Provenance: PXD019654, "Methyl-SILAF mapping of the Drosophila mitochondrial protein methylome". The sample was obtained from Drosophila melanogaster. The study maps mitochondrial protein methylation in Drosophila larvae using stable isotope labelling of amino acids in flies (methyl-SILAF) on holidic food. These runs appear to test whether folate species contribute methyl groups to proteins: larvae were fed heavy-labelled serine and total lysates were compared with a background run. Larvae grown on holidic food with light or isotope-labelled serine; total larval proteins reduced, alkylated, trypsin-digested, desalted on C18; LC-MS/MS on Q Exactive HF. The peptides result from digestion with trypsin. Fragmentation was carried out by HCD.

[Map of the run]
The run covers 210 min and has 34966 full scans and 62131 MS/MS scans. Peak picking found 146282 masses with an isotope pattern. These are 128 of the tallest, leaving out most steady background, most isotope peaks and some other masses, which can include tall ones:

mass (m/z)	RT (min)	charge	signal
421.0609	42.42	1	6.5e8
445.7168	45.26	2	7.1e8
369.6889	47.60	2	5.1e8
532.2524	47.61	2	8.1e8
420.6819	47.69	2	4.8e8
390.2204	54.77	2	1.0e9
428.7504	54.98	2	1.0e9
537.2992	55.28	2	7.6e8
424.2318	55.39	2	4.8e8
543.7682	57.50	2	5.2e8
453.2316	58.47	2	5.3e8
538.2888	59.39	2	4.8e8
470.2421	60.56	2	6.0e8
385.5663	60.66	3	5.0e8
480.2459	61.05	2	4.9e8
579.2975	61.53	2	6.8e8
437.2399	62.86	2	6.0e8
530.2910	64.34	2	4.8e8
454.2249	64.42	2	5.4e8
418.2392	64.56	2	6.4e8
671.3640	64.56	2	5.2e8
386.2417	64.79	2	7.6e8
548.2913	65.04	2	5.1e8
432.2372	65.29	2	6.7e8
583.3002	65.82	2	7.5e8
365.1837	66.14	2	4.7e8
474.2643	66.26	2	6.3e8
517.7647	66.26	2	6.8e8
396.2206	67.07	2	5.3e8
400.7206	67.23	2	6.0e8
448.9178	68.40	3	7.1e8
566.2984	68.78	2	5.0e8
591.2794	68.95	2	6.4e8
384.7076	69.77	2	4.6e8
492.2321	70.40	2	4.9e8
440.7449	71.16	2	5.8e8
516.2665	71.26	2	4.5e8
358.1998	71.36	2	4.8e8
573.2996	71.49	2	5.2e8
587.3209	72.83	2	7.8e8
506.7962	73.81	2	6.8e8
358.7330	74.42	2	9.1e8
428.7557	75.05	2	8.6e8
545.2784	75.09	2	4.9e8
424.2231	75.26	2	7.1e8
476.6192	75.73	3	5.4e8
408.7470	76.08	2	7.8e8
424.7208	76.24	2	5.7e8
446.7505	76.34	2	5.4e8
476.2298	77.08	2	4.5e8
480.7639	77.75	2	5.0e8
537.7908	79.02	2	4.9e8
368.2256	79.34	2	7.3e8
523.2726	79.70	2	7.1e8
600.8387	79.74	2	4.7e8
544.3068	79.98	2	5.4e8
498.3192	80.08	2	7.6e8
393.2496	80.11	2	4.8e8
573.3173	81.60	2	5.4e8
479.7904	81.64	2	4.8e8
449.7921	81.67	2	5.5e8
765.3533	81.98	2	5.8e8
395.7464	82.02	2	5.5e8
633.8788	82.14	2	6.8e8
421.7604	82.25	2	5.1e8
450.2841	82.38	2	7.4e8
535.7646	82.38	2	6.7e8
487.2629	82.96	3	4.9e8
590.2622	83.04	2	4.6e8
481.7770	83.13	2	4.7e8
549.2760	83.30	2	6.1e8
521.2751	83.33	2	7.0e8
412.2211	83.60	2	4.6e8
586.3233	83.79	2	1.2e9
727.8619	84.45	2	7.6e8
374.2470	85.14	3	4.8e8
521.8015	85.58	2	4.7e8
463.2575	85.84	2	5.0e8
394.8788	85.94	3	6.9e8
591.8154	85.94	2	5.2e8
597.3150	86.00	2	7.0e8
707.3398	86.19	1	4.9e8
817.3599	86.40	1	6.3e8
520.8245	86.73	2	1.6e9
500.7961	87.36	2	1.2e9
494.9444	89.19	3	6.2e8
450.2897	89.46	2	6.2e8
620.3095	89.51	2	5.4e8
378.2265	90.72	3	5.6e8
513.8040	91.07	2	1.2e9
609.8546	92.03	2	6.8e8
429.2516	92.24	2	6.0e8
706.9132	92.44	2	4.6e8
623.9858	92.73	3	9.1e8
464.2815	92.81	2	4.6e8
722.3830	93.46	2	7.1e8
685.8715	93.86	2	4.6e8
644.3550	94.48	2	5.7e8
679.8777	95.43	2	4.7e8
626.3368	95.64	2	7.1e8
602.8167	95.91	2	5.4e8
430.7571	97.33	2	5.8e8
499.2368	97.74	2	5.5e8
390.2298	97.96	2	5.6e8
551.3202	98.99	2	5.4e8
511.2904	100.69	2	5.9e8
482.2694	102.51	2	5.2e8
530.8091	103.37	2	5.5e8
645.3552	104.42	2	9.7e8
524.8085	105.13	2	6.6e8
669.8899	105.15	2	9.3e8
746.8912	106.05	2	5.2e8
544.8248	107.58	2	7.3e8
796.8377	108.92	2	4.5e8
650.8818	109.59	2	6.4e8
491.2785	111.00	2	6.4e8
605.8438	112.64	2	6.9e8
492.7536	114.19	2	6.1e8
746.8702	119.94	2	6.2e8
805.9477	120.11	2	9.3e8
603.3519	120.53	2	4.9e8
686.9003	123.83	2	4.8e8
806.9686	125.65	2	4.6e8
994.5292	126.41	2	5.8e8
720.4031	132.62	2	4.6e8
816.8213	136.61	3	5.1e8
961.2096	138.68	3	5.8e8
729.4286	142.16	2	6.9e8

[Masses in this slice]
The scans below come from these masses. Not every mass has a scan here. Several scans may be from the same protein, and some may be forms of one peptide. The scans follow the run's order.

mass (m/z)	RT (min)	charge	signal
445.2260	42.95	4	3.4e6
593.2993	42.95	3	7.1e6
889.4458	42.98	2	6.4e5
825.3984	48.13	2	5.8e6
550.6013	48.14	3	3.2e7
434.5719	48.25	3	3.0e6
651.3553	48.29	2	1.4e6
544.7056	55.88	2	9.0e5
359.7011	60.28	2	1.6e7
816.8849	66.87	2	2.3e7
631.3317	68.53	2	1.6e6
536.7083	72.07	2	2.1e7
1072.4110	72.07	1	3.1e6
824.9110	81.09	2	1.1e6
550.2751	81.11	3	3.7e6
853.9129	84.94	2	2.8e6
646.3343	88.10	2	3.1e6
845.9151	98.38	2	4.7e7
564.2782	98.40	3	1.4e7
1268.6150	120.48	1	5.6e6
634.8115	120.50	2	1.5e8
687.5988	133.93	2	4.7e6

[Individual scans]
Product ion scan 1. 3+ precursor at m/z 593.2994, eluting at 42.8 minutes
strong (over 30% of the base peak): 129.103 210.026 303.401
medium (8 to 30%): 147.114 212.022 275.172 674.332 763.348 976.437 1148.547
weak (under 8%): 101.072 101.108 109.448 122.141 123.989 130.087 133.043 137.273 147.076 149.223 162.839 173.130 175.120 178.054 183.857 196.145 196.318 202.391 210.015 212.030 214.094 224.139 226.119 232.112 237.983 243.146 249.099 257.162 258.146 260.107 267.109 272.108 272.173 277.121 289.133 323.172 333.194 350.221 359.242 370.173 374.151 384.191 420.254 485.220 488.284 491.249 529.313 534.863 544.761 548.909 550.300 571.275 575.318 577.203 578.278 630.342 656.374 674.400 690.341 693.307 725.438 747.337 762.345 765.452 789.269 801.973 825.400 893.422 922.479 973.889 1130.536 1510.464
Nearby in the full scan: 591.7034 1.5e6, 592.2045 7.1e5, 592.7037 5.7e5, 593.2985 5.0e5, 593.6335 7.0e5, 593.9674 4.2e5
Likeliest peptide: KC(cam)VNKPGTSLDSSEQK
Conf.: 0.99
Protein: Mitochondrial import inner membrane translocase subunit (Dmel\CG34132, Q0E8V7)
Peak assignments: 101.072 Imm-Q; 101.108 a(1); 129.103 y(1)-H2O; 130.087 y(1)-NH3; 133.043 Imm-C(cam); 147.114 y(1); 257.162 y(2)-H2O; 258.146 y(2)-NH3; 272.108 b(2)-NH3; 275.172 y(2); 289.133 b(2); 485.220 b(4)-NH3; 491.249 y(4); 578.278 y(5); 630.342 b(5); 693.307 y(6); 825.400 y(15)^2+; 893.422 y(8); 1130.536 y(11)-H2O; 1148.547 y(11)

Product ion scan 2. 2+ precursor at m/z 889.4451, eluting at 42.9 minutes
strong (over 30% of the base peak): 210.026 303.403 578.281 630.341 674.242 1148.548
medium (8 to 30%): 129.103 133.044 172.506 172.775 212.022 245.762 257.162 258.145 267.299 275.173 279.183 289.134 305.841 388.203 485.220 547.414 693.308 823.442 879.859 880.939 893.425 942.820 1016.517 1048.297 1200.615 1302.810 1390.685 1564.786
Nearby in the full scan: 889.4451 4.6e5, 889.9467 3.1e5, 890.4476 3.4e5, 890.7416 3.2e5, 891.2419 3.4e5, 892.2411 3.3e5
The same neutral mass as scan 1, at another charge and at about the same time. Shared peaks include that scan's b(2), b(5), y(2), y(5), y(6), y(8) and y(11).
Likeliest peptide: KC(cam)VNKPGTSLDSSEQK
Conf.: 0.90
Protein: Mitochondrial import inner membrane translocase subunit (Dmel\CG34132, Q0E8V7)
Peak assignments: 129.103 y(1)-H2O; 133.044 Imm-C(cam); 257.162 y(2)-H2O; 258.145 y(2)-NH3; 275.173 y(2); 289.134 b(2); 388.203 b(3); 485.220 b(4)-NH3; 578.281 y(5); 630.341 b(5); 693.308 y(6); 880.939 p-NH3^2+; 893.425 y(8); 1148.548 y(11); 1200.615 b(11); 1390.685 y(13)

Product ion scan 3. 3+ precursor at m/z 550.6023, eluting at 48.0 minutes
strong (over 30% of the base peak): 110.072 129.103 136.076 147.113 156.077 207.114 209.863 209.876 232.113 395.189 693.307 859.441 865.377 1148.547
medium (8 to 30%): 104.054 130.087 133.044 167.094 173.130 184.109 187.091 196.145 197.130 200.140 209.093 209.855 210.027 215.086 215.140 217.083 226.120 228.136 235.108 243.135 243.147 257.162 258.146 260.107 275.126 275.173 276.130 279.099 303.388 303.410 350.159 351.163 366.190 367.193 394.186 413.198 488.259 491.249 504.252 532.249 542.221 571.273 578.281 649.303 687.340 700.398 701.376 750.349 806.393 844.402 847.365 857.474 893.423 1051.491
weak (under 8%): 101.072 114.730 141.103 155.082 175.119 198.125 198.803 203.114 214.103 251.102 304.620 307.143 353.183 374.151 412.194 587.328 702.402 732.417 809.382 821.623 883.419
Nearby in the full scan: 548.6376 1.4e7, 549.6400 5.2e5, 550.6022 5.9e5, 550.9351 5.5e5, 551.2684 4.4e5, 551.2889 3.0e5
Against scan 2, this peptide measures about 128.09 Da lighter. The peaks in common include that scan's y(2), y(5), y(6), y(8) and y(11). Moved by the same mass: that scan's b(3) to 260.107 (b(2) here).
Likeliest peptide: C(cam)VNKPGTSLDSSEQK
Conf.: 0.99
Protein: Mitochondrial import inner membrane translocase subunit (Dmel\CG34132, Q0E8V7)
Peak assignments: 101.072 Imm-Q; 129.103 y(1)-H2O; 130.087 y(1)-NH3; 133.044 a(1); 147.113 y(1); 232.113 a(2); 257.162 y(2)-H2O; 258.146 y(2)-NH3; 260.107 b(2); 275.173 y(2); 374.151 b(3); 395.189 y(7)-NH3^2+; 491.249 y(4); 571.273 b(11)-H2O^2+; 578.281 y(5); 687.340 y(13)-NH3^2+; 693.307 y(6); 806.393 y(7); 844.402 b(8); 893.423 y(8); 1051.491 y(10); 1148.547 y(11)

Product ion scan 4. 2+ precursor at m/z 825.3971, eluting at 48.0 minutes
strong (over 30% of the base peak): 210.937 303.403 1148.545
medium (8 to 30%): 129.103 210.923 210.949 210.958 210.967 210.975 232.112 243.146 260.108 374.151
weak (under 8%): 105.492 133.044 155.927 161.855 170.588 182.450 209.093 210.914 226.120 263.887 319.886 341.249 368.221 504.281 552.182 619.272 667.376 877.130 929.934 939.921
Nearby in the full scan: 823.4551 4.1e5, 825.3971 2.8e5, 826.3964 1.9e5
Same neutral mass as scan 3, in a different charge state and at about the same time. The peaks in common include that scan's b(2), b(3) and y(11).
Likeliest peptide: C(cam)VNKPGTSLDSSEQK
Conf.: 0.60
Protein: Mitochondrial import inner membrane translocase subunit (Dmel\CG34132, Q0E8V7), if the peptide is right
Peak assignments: 129.103 y(1)-H2O; 133.044 a(1); 232.112 a(2); 260.108 b(2); 374.151 b(3); 1148.545 y(11)

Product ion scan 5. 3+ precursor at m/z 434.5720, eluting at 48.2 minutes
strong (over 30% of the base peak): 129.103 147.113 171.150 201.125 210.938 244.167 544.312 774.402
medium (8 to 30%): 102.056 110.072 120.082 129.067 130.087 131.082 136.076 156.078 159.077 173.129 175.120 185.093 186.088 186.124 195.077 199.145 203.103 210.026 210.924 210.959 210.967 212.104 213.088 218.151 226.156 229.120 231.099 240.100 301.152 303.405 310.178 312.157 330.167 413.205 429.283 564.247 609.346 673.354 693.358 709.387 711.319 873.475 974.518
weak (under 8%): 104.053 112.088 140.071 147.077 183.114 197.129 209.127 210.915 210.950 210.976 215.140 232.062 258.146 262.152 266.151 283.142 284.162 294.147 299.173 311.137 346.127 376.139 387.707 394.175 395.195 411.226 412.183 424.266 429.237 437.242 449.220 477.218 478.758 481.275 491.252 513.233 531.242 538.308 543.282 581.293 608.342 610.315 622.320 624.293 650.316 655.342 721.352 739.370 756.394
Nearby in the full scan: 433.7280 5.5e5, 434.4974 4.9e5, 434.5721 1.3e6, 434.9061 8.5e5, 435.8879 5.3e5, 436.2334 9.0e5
Likeliest peptide: VVETVTEDGKPK
Conf.: 0.99
Protein: Titin (sls, Q9I7U4)
Peak assignments: 102.056 Imm-E; 129.103 y(1)-H2O; 130.087 y(1)-NH3; 147.113 y(1); 171.150 a(2); 199.145 b(2); 226.156 y(2)-H2O; 244.167 y(2); 301.152 internal-DGK; 310.178 b(3)-H2O; 312.157 internal-VET-H2O; 330.167 internal-VET; 346.127 internal-TED; 387.707 y(7)^2+; 411.226 b(4)-H2O; 429.237 b(4); 429.283 y(4); 437.242 y(8)^2+; 478.758 y(9)-H2O^2+; 543.282 y(10)-H2O^2+; 544.312 y(5); 655.342 y(6)-H2O; 673.354 y(6); 756.394 y(7)-H2O; 774.402 y(7); 873.475 y(8); 974.518 y(9)

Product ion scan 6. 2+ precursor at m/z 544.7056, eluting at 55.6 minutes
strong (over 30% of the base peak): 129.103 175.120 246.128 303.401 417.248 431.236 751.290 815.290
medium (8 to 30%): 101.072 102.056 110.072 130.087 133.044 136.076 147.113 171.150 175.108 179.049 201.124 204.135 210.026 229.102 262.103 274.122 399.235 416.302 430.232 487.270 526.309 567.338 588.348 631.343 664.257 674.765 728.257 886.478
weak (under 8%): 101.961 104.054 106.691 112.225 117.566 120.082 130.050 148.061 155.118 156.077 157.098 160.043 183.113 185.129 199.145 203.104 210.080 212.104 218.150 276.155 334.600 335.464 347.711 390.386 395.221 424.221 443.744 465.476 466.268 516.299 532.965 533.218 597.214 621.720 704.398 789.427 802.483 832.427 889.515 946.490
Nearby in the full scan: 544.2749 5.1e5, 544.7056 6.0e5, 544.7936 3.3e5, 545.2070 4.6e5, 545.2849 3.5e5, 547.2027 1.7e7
Likeliest peptide: C(cam)ISMC(cam)M(ox)DR
Conf.: 0.90
Close rivals: C(cam)ISM(ox)C(cam)MDR (prob. 0.05)
Same sequence; the site is what is uncertain.
Protein: Mitochondrial import inner membrane translocase subunit (Dmel\CG34132, Q0E8V7)
Peak assignments for the leading candidate: 104.054 Imm-M; 133.044 a(1); 175.120 y(1); 246.128 a(2); 274.122 b(2); 533.218 y(4)-CH4SO; 597.214 y(4); 664.257 y(5)-CH4SO; 728.257 y(5); 751.290 y(6)-CH4SO; 815.290 y(6)

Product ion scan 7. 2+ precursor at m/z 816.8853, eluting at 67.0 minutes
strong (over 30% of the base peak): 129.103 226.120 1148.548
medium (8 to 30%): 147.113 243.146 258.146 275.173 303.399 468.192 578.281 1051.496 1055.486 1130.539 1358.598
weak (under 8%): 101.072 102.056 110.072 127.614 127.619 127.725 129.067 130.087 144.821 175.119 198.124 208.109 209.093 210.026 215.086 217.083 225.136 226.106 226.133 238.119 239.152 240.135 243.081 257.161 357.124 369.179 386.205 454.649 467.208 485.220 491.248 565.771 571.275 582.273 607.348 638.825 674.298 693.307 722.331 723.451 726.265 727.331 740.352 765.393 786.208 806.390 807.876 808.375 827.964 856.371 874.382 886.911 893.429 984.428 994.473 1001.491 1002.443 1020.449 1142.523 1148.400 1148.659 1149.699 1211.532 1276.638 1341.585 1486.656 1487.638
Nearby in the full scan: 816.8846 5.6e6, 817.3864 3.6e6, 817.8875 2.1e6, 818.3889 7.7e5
Against scan 3, the neutral mass is about 17.03 Da lighter. The peaks in common include scan 3's y(2), y(4), y(5), y(6), y(7), y(8), y(10) and y(11). Moved by the same mass: that scan's b(2) to 243.081, b(3) to 357.124.
Likeliest peptide: C(pyrocam)VNKPGTSLDSSEQK
Conf.: 0.75
Protein: Mitochondrial import inner membrane translocase subunit (Dmel\CG34132, Q0E8V7), if the peptide is right
Peak assignments: 101.072 Imm-Q; 102.056 Imm-E; 129.103 y(1)-H2O; 130.087 y(1)-NH3; 147.113 y(1); 215.086 a(2); 217.083 internal-SE; 243.081 b(2); 243.146 internal-NK; 257.161 y(2)-H2O; 258.146 y(2)-NH3; 275.173 y(2); 357.124 b(3); 386.205 y(3)-H2O; 467.208 b(4)-H2O; 468.192 b(4)-NH3; 485.220 b(4); 491.248 y(4); 565.771 y(11)-H2O^2+; 571.275 internal-PGTSLD; 578.281 y(5); 582.273 b(5); 638.825 y(12)^2+; 693.307 y(6); 722.331 b(7)-H2O; 806.390 y(7); 807.876 p-H2O^2+; 808.375 p-NH3^2+; 893.429 y(8); 994.473 y(9); 1051.496 y(10); 1055.486 b(10); 1130.539 y(11)-H2O; 1142.523 b(11); 1148.548 y(11); 1211.532 b(12)-H2O; 1276.638 y(12); 1358.598 b(13); 1486.656 b(14)

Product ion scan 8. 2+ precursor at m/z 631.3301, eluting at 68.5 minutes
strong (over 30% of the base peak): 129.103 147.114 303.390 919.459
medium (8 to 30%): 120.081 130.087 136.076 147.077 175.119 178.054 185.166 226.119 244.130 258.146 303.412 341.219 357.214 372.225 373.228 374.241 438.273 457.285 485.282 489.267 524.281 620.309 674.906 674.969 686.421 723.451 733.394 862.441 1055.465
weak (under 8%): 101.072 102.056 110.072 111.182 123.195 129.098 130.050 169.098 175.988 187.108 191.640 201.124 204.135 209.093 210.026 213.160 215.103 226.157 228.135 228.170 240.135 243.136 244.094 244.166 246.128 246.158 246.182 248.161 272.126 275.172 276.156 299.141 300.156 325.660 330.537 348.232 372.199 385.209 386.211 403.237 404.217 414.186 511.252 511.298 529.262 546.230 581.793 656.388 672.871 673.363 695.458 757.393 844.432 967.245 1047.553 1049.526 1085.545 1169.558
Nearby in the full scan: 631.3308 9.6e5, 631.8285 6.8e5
Likeliest peptide: VDKGELMDQVK
Conf.: 0.99
Protein: Mitochondrial import inner membrane translocase subunit (Dmel\CG34132, Q0E8V7)
Peak assignments: 101.072 Imm-Q; 102.056 Imm-E; 129.103 y(1)-H2O; 130.087 y(1)-NH3; 147.114 y(1); 187.108 a(2); 215.103 b(2); 228.170 y(2)-H2O; 246.182 y(2); 300.156 internal-GEL; 357.214 y(3)-NH3; 374.241 y(3); 489.267 y(4); 511.252 b(5)-H2O; 524.281 y(9)^2+; 529.262 b(5); 581.793 y(10)^2+; 620.309 y(5); 733.394 y(6); 844.432 y(7)-H2O; 862.441 y(7); 919.459 y(8); 1047.553 y(9)

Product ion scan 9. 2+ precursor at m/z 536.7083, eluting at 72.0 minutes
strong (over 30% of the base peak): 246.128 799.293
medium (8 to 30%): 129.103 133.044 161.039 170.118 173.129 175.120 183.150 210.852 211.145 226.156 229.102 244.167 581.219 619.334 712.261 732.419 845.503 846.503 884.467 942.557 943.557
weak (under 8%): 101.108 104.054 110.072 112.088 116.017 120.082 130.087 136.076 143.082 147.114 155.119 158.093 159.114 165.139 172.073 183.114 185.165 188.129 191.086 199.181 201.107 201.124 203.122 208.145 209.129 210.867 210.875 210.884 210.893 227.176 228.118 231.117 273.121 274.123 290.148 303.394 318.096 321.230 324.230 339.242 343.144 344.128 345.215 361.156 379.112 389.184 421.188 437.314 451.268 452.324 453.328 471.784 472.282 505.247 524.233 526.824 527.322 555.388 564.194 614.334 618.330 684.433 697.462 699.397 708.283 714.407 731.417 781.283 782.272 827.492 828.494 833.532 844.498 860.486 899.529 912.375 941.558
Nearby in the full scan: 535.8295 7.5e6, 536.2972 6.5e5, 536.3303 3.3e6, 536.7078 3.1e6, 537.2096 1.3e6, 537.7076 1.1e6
Relative to scan 6, the neutral mass is about 15.99 Da lighter. Recurring here: scan 6's b(2) and y(1). Shifted by that mass: that scan's y(4) to 581.219, y(5) to 712.261, y(6) to 799.293.
Likeliest peptide: C(cam)ISMC(cam)MDR
Conf.: 0.99
Protein: Mitochondrial import inner membrane translocase subunit (Dmel\CG34132, Q0E8V7)
Peak assignments: 104.054 Imm-M; 112.088 Imm-R-NH3; 133.044 a(1); 158.093 y(1)-NH3; 173.129 internal-IS-CO; 175.120 y(1); 183.114 internal-IS-H2O; 201.124 internal-IS; 246.128 a(2); 273.121 y(2)-NH3; 274.123 b(2); 290.148 y(2); 343.144 b(3)-H2O; 361.156 b(3); 379.112 internal-SMC(cam); 421.188 y(3); 564.194 y(4)-NH3; 581.219 y(4); 712.261 y(5); 781.283 y(6)-H2O; 782.272 y(6)-NH3; 799.293 y(6); 912.375 y(7)
Further peaks fit a co-eluting peptide: KPLILC(cam)TPK, charge 2, m/z 535.33; its peaks: 147.114 y(1); 226.156 b(2); 244.167 y(2); 339.242 b(3); 345.215 y(3); 452.324 b(4); 505.247 y(4); 618.330 y(5); 731.417 y(6); 844.498 y(7); 941.558 y(8)

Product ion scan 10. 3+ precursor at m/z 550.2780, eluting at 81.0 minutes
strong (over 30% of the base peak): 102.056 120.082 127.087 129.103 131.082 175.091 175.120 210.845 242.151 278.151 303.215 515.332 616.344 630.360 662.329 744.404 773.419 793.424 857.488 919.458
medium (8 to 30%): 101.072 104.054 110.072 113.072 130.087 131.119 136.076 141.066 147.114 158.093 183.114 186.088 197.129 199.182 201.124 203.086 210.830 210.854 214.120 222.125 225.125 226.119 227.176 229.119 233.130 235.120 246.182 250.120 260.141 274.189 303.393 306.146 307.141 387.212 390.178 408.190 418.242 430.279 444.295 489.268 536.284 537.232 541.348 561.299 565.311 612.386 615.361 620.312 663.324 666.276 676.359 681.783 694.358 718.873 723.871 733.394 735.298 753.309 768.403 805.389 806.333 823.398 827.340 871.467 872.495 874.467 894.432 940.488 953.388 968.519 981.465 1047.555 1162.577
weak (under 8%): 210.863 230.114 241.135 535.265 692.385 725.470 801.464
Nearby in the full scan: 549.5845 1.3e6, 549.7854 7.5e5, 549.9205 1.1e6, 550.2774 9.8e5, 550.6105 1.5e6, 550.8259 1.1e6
Relative to scan 8, this peptide measures about 387.17 Da heavier. The peaks in common include scan 8's y(1), y(2), y(4), y(5), y(6), y(8) and y(9).
Likeliest peptide: AMANVDKGELMDQVK
Conf.: 0.90
Protein: Mitochondrial import inner membrane translocase subunit (Dmel\CG34132, Q0E8V7)
Peak assignments: 101.072 Imm-Q; 102.056 Imm-E; 104.054 Imm-M; 129.103 y(1)-H2O; 130.087 y(1)-NH3; 147.114 y(1); 175.091 a(2); 203.086 b(2); 246.182 y(2); 489.268 y(4); 620.312 y(5); 723.871 y(13)^2+; 733.394 y(6); 919.458 y(8); 1047.555 y(9); 1162.577 y(10)

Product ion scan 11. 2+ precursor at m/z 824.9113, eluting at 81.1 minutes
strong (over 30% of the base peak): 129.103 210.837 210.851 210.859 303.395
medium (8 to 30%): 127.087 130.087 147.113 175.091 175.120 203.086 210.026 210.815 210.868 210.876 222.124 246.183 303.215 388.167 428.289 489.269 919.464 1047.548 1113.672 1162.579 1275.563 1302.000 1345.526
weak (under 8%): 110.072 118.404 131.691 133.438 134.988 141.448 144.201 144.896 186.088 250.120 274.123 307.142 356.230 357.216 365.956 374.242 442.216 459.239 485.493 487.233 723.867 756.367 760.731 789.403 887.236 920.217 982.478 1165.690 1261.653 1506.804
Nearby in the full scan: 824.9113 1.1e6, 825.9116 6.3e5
Same neutral mass as scan 10, in a different charge state and at about the same time. Shared peaks include that scan's b(2), y(1), y(2), y(4), y(8), y(9), y(10) and y(13)^2+.
Likeliest peptide: AMANVDKGELMDQVK
Conf.: 0.99
Protein: Mitochondrial import inner membrane translocase subunit (Dmel\CG34132, Q0E8V7)
Peak assignments: 129.103 y(1)-H2O; 130.087 y(1)-NH3; 147.113 y(1); 175.091 a(2); 203.086 b(2); 246.183 y(2); 274.123 b(3); 356.230 y(3)-H2O; 357.216 y(3)-NH3; 374.242 y(3); 388.167 b(4); 459.239 a(5); 487.233 b(5); 489.269 y(4); 723.867 y(13)^2+; 919.464 y(8); 1047.548 y(9); 1162.579 y(10); 1261.653 y(11); 1275.563 b(12)

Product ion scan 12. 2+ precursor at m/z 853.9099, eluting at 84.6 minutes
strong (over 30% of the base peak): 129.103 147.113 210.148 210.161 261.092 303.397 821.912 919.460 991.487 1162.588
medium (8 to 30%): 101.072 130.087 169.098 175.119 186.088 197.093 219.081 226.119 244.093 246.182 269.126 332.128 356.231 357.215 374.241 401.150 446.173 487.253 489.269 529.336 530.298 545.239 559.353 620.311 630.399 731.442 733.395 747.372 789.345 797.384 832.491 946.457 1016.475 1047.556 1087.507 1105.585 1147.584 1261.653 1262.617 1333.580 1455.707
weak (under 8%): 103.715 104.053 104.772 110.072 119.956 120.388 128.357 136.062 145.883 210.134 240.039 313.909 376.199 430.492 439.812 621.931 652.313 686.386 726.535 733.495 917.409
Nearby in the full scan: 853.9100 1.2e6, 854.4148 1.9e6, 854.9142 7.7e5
Relative to scan 10, the neutral mass is about 57.99 Da heavier. Recurring here: that scan's y(1), y(2), y(4), y(5), y(6), y(8), y(9) and y(10).
Likeliest peptide: (ac)-AM(ox)ANVDKGELMDQVK
Conf.: 0.99
Protein: Mitochondrial import inner membrane translocase subunit (Dmel\CG34132, Q0E8V7)
Peak assignments: 101.072 Imm-Q; 104.053 Imm-M; 129.103 y(1)-H2O; 130.087 y(1)-NH3; 147.113 y(1); 197.093 b(2)-CH4SO; 246.182 y(2); 261.092 b(2); 332.128 b(3); 356.231 y(3)-H2O; 357.215 y(3)-NH3; 374.241 y(3); 446.173 b(4); 489.269 y(4); 545.239 b(5); 620.311 y(5); 733.395 y(6); 797.384 y(14)^2+; 821.912 p-CH4SO^2+; 919.460 y(8); 1047.556 y(9); 1087.507 b(10); 1162.588 y(10); 1261.653 y(11); 1333.580 b(12)

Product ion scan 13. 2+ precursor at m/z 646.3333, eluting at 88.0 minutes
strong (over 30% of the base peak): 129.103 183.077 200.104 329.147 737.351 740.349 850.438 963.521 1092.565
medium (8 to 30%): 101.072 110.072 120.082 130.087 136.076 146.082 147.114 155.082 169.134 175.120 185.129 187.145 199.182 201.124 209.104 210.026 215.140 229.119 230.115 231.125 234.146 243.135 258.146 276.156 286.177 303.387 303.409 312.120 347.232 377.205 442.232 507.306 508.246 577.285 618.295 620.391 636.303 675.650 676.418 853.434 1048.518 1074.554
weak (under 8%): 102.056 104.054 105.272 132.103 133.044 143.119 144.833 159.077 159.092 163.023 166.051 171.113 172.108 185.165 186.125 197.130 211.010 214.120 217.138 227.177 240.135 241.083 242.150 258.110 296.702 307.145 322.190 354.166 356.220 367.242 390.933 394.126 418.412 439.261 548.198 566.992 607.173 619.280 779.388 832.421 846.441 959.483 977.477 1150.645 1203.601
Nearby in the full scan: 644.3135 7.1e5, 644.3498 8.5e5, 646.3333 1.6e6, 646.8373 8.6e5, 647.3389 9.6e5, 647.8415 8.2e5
Likeliest peptide: AQELLTQMTEK
Conf.: 0.99
Protein: Mitochondrial import inner membrane translocase subunit (Dmel\CG34132, Q0E8V7)
Peak assignments: 101.072 Imm-Q; 102.056 Imm-E; 104.054 Imm-M; 129.103 y(1)-H2O; 130.087 y(1)-NH3; 147.114 y(1); 172.108 a(2); 183.077 b(2)-NH3; 187.145 internal-LT-CO; 197.130 internal-LT-H2O; 199.182 internal-LL-CO; 200.104 b(2); 215.140 internal-LT; 227.177 internal-LL; 230.115 internal-TQ; 243.135 internal-EL; 258.110 internal-QE; 258.146 y(2)-H2O; 276.156 y(2); 312.120 b(3)-NH3; 329.147 b(3); 356.220 internal-ELL; 377.205 y(3); 442.232 b(4); 508.246 y(4); 618.295 y(5)-H2O; 619.280 y(5)-NH3; 636.303 y(5); 737.351 y(6); 832.421 y(7)-H2O; 850.438 y(7); 963.521 y(8); 1074.554 y(9)-H2O; 1092.565 y(9); 1203.601 y(10)-NH3

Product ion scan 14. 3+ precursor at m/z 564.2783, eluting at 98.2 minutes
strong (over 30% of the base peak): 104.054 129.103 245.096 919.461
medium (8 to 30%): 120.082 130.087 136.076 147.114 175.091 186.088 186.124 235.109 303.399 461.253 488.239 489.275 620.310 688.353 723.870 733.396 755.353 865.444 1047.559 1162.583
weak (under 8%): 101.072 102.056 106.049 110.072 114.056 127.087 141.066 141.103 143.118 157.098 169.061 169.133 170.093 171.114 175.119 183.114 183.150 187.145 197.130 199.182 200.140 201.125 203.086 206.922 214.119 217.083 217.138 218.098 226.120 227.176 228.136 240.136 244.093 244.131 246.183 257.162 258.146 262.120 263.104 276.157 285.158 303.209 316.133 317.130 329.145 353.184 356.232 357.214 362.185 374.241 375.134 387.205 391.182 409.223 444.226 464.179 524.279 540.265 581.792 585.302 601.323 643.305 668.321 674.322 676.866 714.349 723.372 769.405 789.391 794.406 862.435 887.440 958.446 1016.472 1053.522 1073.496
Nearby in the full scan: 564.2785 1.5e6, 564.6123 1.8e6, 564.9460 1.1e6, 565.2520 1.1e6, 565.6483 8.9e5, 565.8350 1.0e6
Against scan 12, the neutral mass is about 15.99 Da lighter. Shared peaks include scan 12's y(2), y(3), y(4), y(5), y(6), y(8), y(9) and y(10). Moved by the same mass, divided by the ion's charge: that scan's b(2) to 245.096, b(3) to 316.133, y(14)^2+ to 789.391.
Likeliest peptide: (ac)-AMANVDKGELMDQVK
Conf.: 0.99
Protein: Mitochondrial import inner membrane translocase subunit (Dmel\CG34132, Q0E8V7)
Peak assignments: 101.072 Imm-Q; 102.056 Imm-E; 104.054 Imm-M; 114.056 b(1); 129.103 y(1)-H2O; 130.087 y(1)-NH3; 147.114 y(1); 175.091 internal-MA-CO; 186.088 internal-AN; 186.124 internal-KG; 200.140 internal-QV-CO; 203.086 internal-MA; 214.119 internal-NV; 228.136 internal-QV; 244.093 internal-DQ; 244.131 internal-DK; 245.096 b(2); 246.183 y(2); 285.158 internal-ANV; 316.133 b(3); 317.130 internal-MAN; 329.145 internal-NVD; 356.232 y(3)-H2O; 357.214 y(3)-NH3; 374.241 y(3); 375.134 internal-MDQ; 489.275 y(4); 524.279 y(9)^2+; 581.792 y(10)^2+; 620.310 y(5); 688.353 y(12)^2+; 723.870 y(13)^2+; 733.396 y(6); 789.391 y(14)^2+; 862.435 y(7); 919.461 y(8); 958.446 b(9); 1047.559 y(9); 1162.583 y(10)
Further peaks fit a co-eluting peptide: NMYAC(cam)ANLSQMYAR, charge 3, m/z 564.92; its peaks: 175.119 y(1); 409.223 y(3); 540.265 y(4); 668.321 y(5); 755.353 y(6); 1053.522 y(9)

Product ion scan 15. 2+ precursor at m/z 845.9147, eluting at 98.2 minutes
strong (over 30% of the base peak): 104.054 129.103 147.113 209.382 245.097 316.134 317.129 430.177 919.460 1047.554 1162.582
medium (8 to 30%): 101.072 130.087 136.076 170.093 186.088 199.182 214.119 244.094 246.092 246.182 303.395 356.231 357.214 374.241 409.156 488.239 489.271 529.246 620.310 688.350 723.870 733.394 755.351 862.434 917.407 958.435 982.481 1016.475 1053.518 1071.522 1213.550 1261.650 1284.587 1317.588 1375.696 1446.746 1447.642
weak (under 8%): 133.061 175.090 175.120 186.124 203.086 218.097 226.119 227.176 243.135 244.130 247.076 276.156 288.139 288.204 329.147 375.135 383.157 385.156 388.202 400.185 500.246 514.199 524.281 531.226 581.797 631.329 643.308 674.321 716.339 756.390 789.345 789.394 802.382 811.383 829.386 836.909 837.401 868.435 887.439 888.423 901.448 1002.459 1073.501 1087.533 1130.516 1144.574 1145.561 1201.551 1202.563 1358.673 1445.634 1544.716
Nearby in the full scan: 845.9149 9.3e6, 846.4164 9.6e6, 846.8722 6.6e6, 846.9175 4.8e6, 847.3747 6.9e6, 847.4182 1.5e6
Same neutral mass as scan 14, in a different charge state and at about the same time. Shared peaks include that scan's y(8), y(9), y(9)^2+, y(10), y(10)^2+, y(12)^2+, y(13)^2+ and y(14)^2+.
Likeliest peptide: (ac)-AMANVDKGELMDQVK
Conf.: 0.99
Protein: Mitochondrial import inner membrane translocase subunit (Dmel\CG34132, Q0E8V7)
Peak assignments: 101.072 Imm-Q; 104.054 Imm-M; 129.103 y(1)-H2O; 130.087 y(1)-NH3; 147.113 y(1); 175.090 internal-MA-CO; 186.088 internal-AN; 186.124 internal-KG; 203.086 internal-MA; 214.119 internal-NV; 243.135 internal-EL; 244.094 internal-DQ; 244.130 internal-DK; 245.097 b(2); 246.182 y(2); 247.076 internal-MD; 288.139 a(3); 316.134 b(3); 317.129 internal-MAN; 329.147 internal-NVD; 356.231 y(3)-H2O; 357.214 y(3)-NH3; 374.241 y(3); 375.135 internal-MDQ; 400.185 internal-ANVD; 430.177 b(4); 489.271 y(4); 524.281 y(9)^2+; 529.246 b(5); 581.797 y(10)^2+; 620.310 y(5); 631.329 y(11)^2+; 688.350 y(12)^2+; 723.870 y(13)^2+; 733.394 y(6); 789.394 y(14)^2+; 811.383 b(8)-H2O; 829.386 b(8); 836.909 p-H2O^2+; 837.401 p-NH3^2+; 862.434 y(7); 901.448 y(8)-H2O; 919.460 y(8); 958.435 b(9); 1047.554 y(9); 1053.518 b(10)-H2O; 1071.522 b(10); 1144.574 y(10)-H2O; 1145.561 y(10)-NH3; 1162.582 y(10); 1202.563 b(11); 1261.650 y(11); 1317.588 b(12); 1358.673 y(12)-NH3; 1375.696 y(12); 1445.634 b(13); 1544.716 b(14)
Further peaks fit a co-eluting peptide: NMYAC(cam)ANLSQMYAR, charge 2, m/z 846.87; its peaks: 175.120 y(1); 246.092 b(2); 409.156 b(3); 755.351 y(6); 868.435 y(7); 982.481 y(8); 1213.550 y(10); 1284.587 y(11)

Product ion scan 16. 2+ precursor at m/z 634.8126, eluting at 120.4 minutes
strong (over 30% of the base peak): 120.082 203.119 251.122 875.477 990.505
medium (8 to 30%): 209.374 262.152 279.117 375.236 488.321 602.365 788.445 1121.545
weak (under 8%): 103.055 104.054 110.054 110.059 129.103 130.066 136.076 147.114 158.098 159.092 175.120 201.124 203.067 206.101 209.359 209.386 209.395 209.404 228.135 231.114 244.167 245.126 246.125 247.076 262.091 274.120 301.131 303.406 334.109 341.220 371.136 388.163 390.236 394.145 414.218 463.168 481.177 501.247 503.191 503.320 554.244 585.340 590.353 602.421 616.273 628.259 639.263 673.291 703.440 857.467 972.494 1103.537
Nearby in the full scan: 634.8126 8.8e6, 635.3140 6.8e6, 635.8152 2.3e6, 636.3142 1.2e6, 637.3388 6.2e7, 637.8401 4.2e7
Likeliest peptide: FMDSWNLISR
Conf.: 0.99
Protein: Mitochondrial import inner membrane translocase subunit (Dmel\CG34132, Q0E8V7)
Peak assignments: 104.054 Imm-M; 120.082 Imm-F; 159.092 Imm-W; 175.120 y(1); 201.124 internal-IS; 203.067 internal-DS; 228.135 internal-NL; 245.126 y(2)-NH3; 246.125 internal-SW-CO; 247.076 internal-MD; 251.122 a(2); 262.152 y(2); 274.120 internal-SW; 279.117 b(2); 301.131 internal-WN; 334.109 internal-MDS; 341.220 internal-NLI; 375.236 y(3); 388.163 internal-SWN; 394.145 b(3); 414.218 internal-WNL; 463.168 b(4)-H2O; 481.177 b(4); 488.321 y(4); 501.247 internal-SWNL; 503.191 internal-DSWN; 585.340 y(5)-NH3; 602.365 y(5); 788.445 y(6); 857.467 y(7)-H2O; 875.477 y(7); 972.494 y(8)-H2O; 990.505 y(8); 1103.537 y(9)-H2O; 1121.545 y(9)

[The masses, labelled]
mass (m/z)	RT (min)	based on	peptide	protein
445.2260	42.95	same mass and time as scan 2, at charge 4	KC(cam)VNKPGTSLDSSEQK	Mitochondrial import inner membrane translocase subunit (Q0E8V7)
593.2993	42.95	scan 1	KC(cam)VNKPGTSLDSSEQK	Mitochondrial import inner membrane translocase subunit (Q0E8V7)
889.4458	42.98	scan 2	KC(cam)VNKPGTSLDSSEQK	Mitochondrial import inner membrane translocase subunit (Q0E8V7)
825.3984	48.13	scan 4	C(cam)VNKPGTSLDSSEQK (uncertain)	Mitochondrial import inner membrane translocase subunit (Q0E8V7), if the peptide is right
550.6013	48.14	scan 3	C(cam)VNKPGTSLDSSEQK	Mitochondrial import inner membrane translocase subunit (Q0E8V7)
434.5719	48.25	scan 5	VVETVTEDGKPK	sls
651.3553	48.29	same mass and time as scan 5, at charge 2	VVETVTEDGKPK	sls
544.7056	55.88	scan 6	C(cam)ISMC(cam)M(ox)DR (site uncertain)	Mitochondrial import inner membrane translocase subunit (Q0E8V7)
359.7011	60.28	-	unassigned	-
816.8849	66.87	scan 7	C(pyrocam)VNKPGTSLDSSEQK (uncertain)	Mitochondrial import inner membrane translocase subunit (Q0E8V7), if the peptide is right
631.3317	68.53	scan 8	VDKGELMDQVK	Mitochondrial import inner membrane translocase subunit (Q0E8V7)
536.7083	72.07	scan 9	C(cam)ISMC(cam)MDR	Mitochondrial import inner membrane translocase subunit (Q0E8V7)
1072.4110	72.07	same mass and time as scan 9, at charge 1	C(cam)ISMC(cam)MDR	Mitochondrial import inner membrane translocase subunit (Q0E8V7)
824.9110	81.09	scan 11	AMANVDKGELMDQVK	Mitochondrial import inner membrane translocase subunit (Q0E8V7)
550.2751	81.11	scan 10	AMANVDKGELMDQVK	Mitochondrial import inner membrane translocase subunit (Q0E8V7)
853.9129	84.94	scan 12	(ac)-AM(ox)ANVDKGELMDQVK	Mitochondrial import inner membrane translocase subunit (Q0E8V7)
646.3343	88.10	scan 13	AQELLTQMTEK	Mitochondrial import inner membrane translocase subunit (Q0E8V7)
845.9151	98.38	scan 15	(ac)-AMANVDKGELMDQVK	Mitochondrial import inner membrane translocase subunit (Q0E8V7)
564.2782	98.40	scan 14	(ac)-AMANVDKGELMDQVK	Mitochondrial import inner membrane translocase subunit (Q0E8V7)
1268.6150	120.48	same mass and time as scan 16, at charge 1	FMDSWNLISR	Mitochondrial import inner membrane translocase subunit (Q0E8V7)
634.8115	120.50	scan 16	FMDSWNLISR	Mitochondrial import inner membrane translocase subunit (Q0E8V7)
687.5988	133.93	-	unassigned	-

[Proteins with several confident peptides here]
- Scans 1, 2, 3, 6, 8, 9, 10, 11, 12, 13, 14, 15 and 16: 7 peptides of Mitochondrial import inner membrane translocase subunit (Dmel\CG34132, Q0E8V7). These scans cover residues 2-16, 24-34 and 38-71 of its 84 residues. Scans 4 and 7 may belong here too.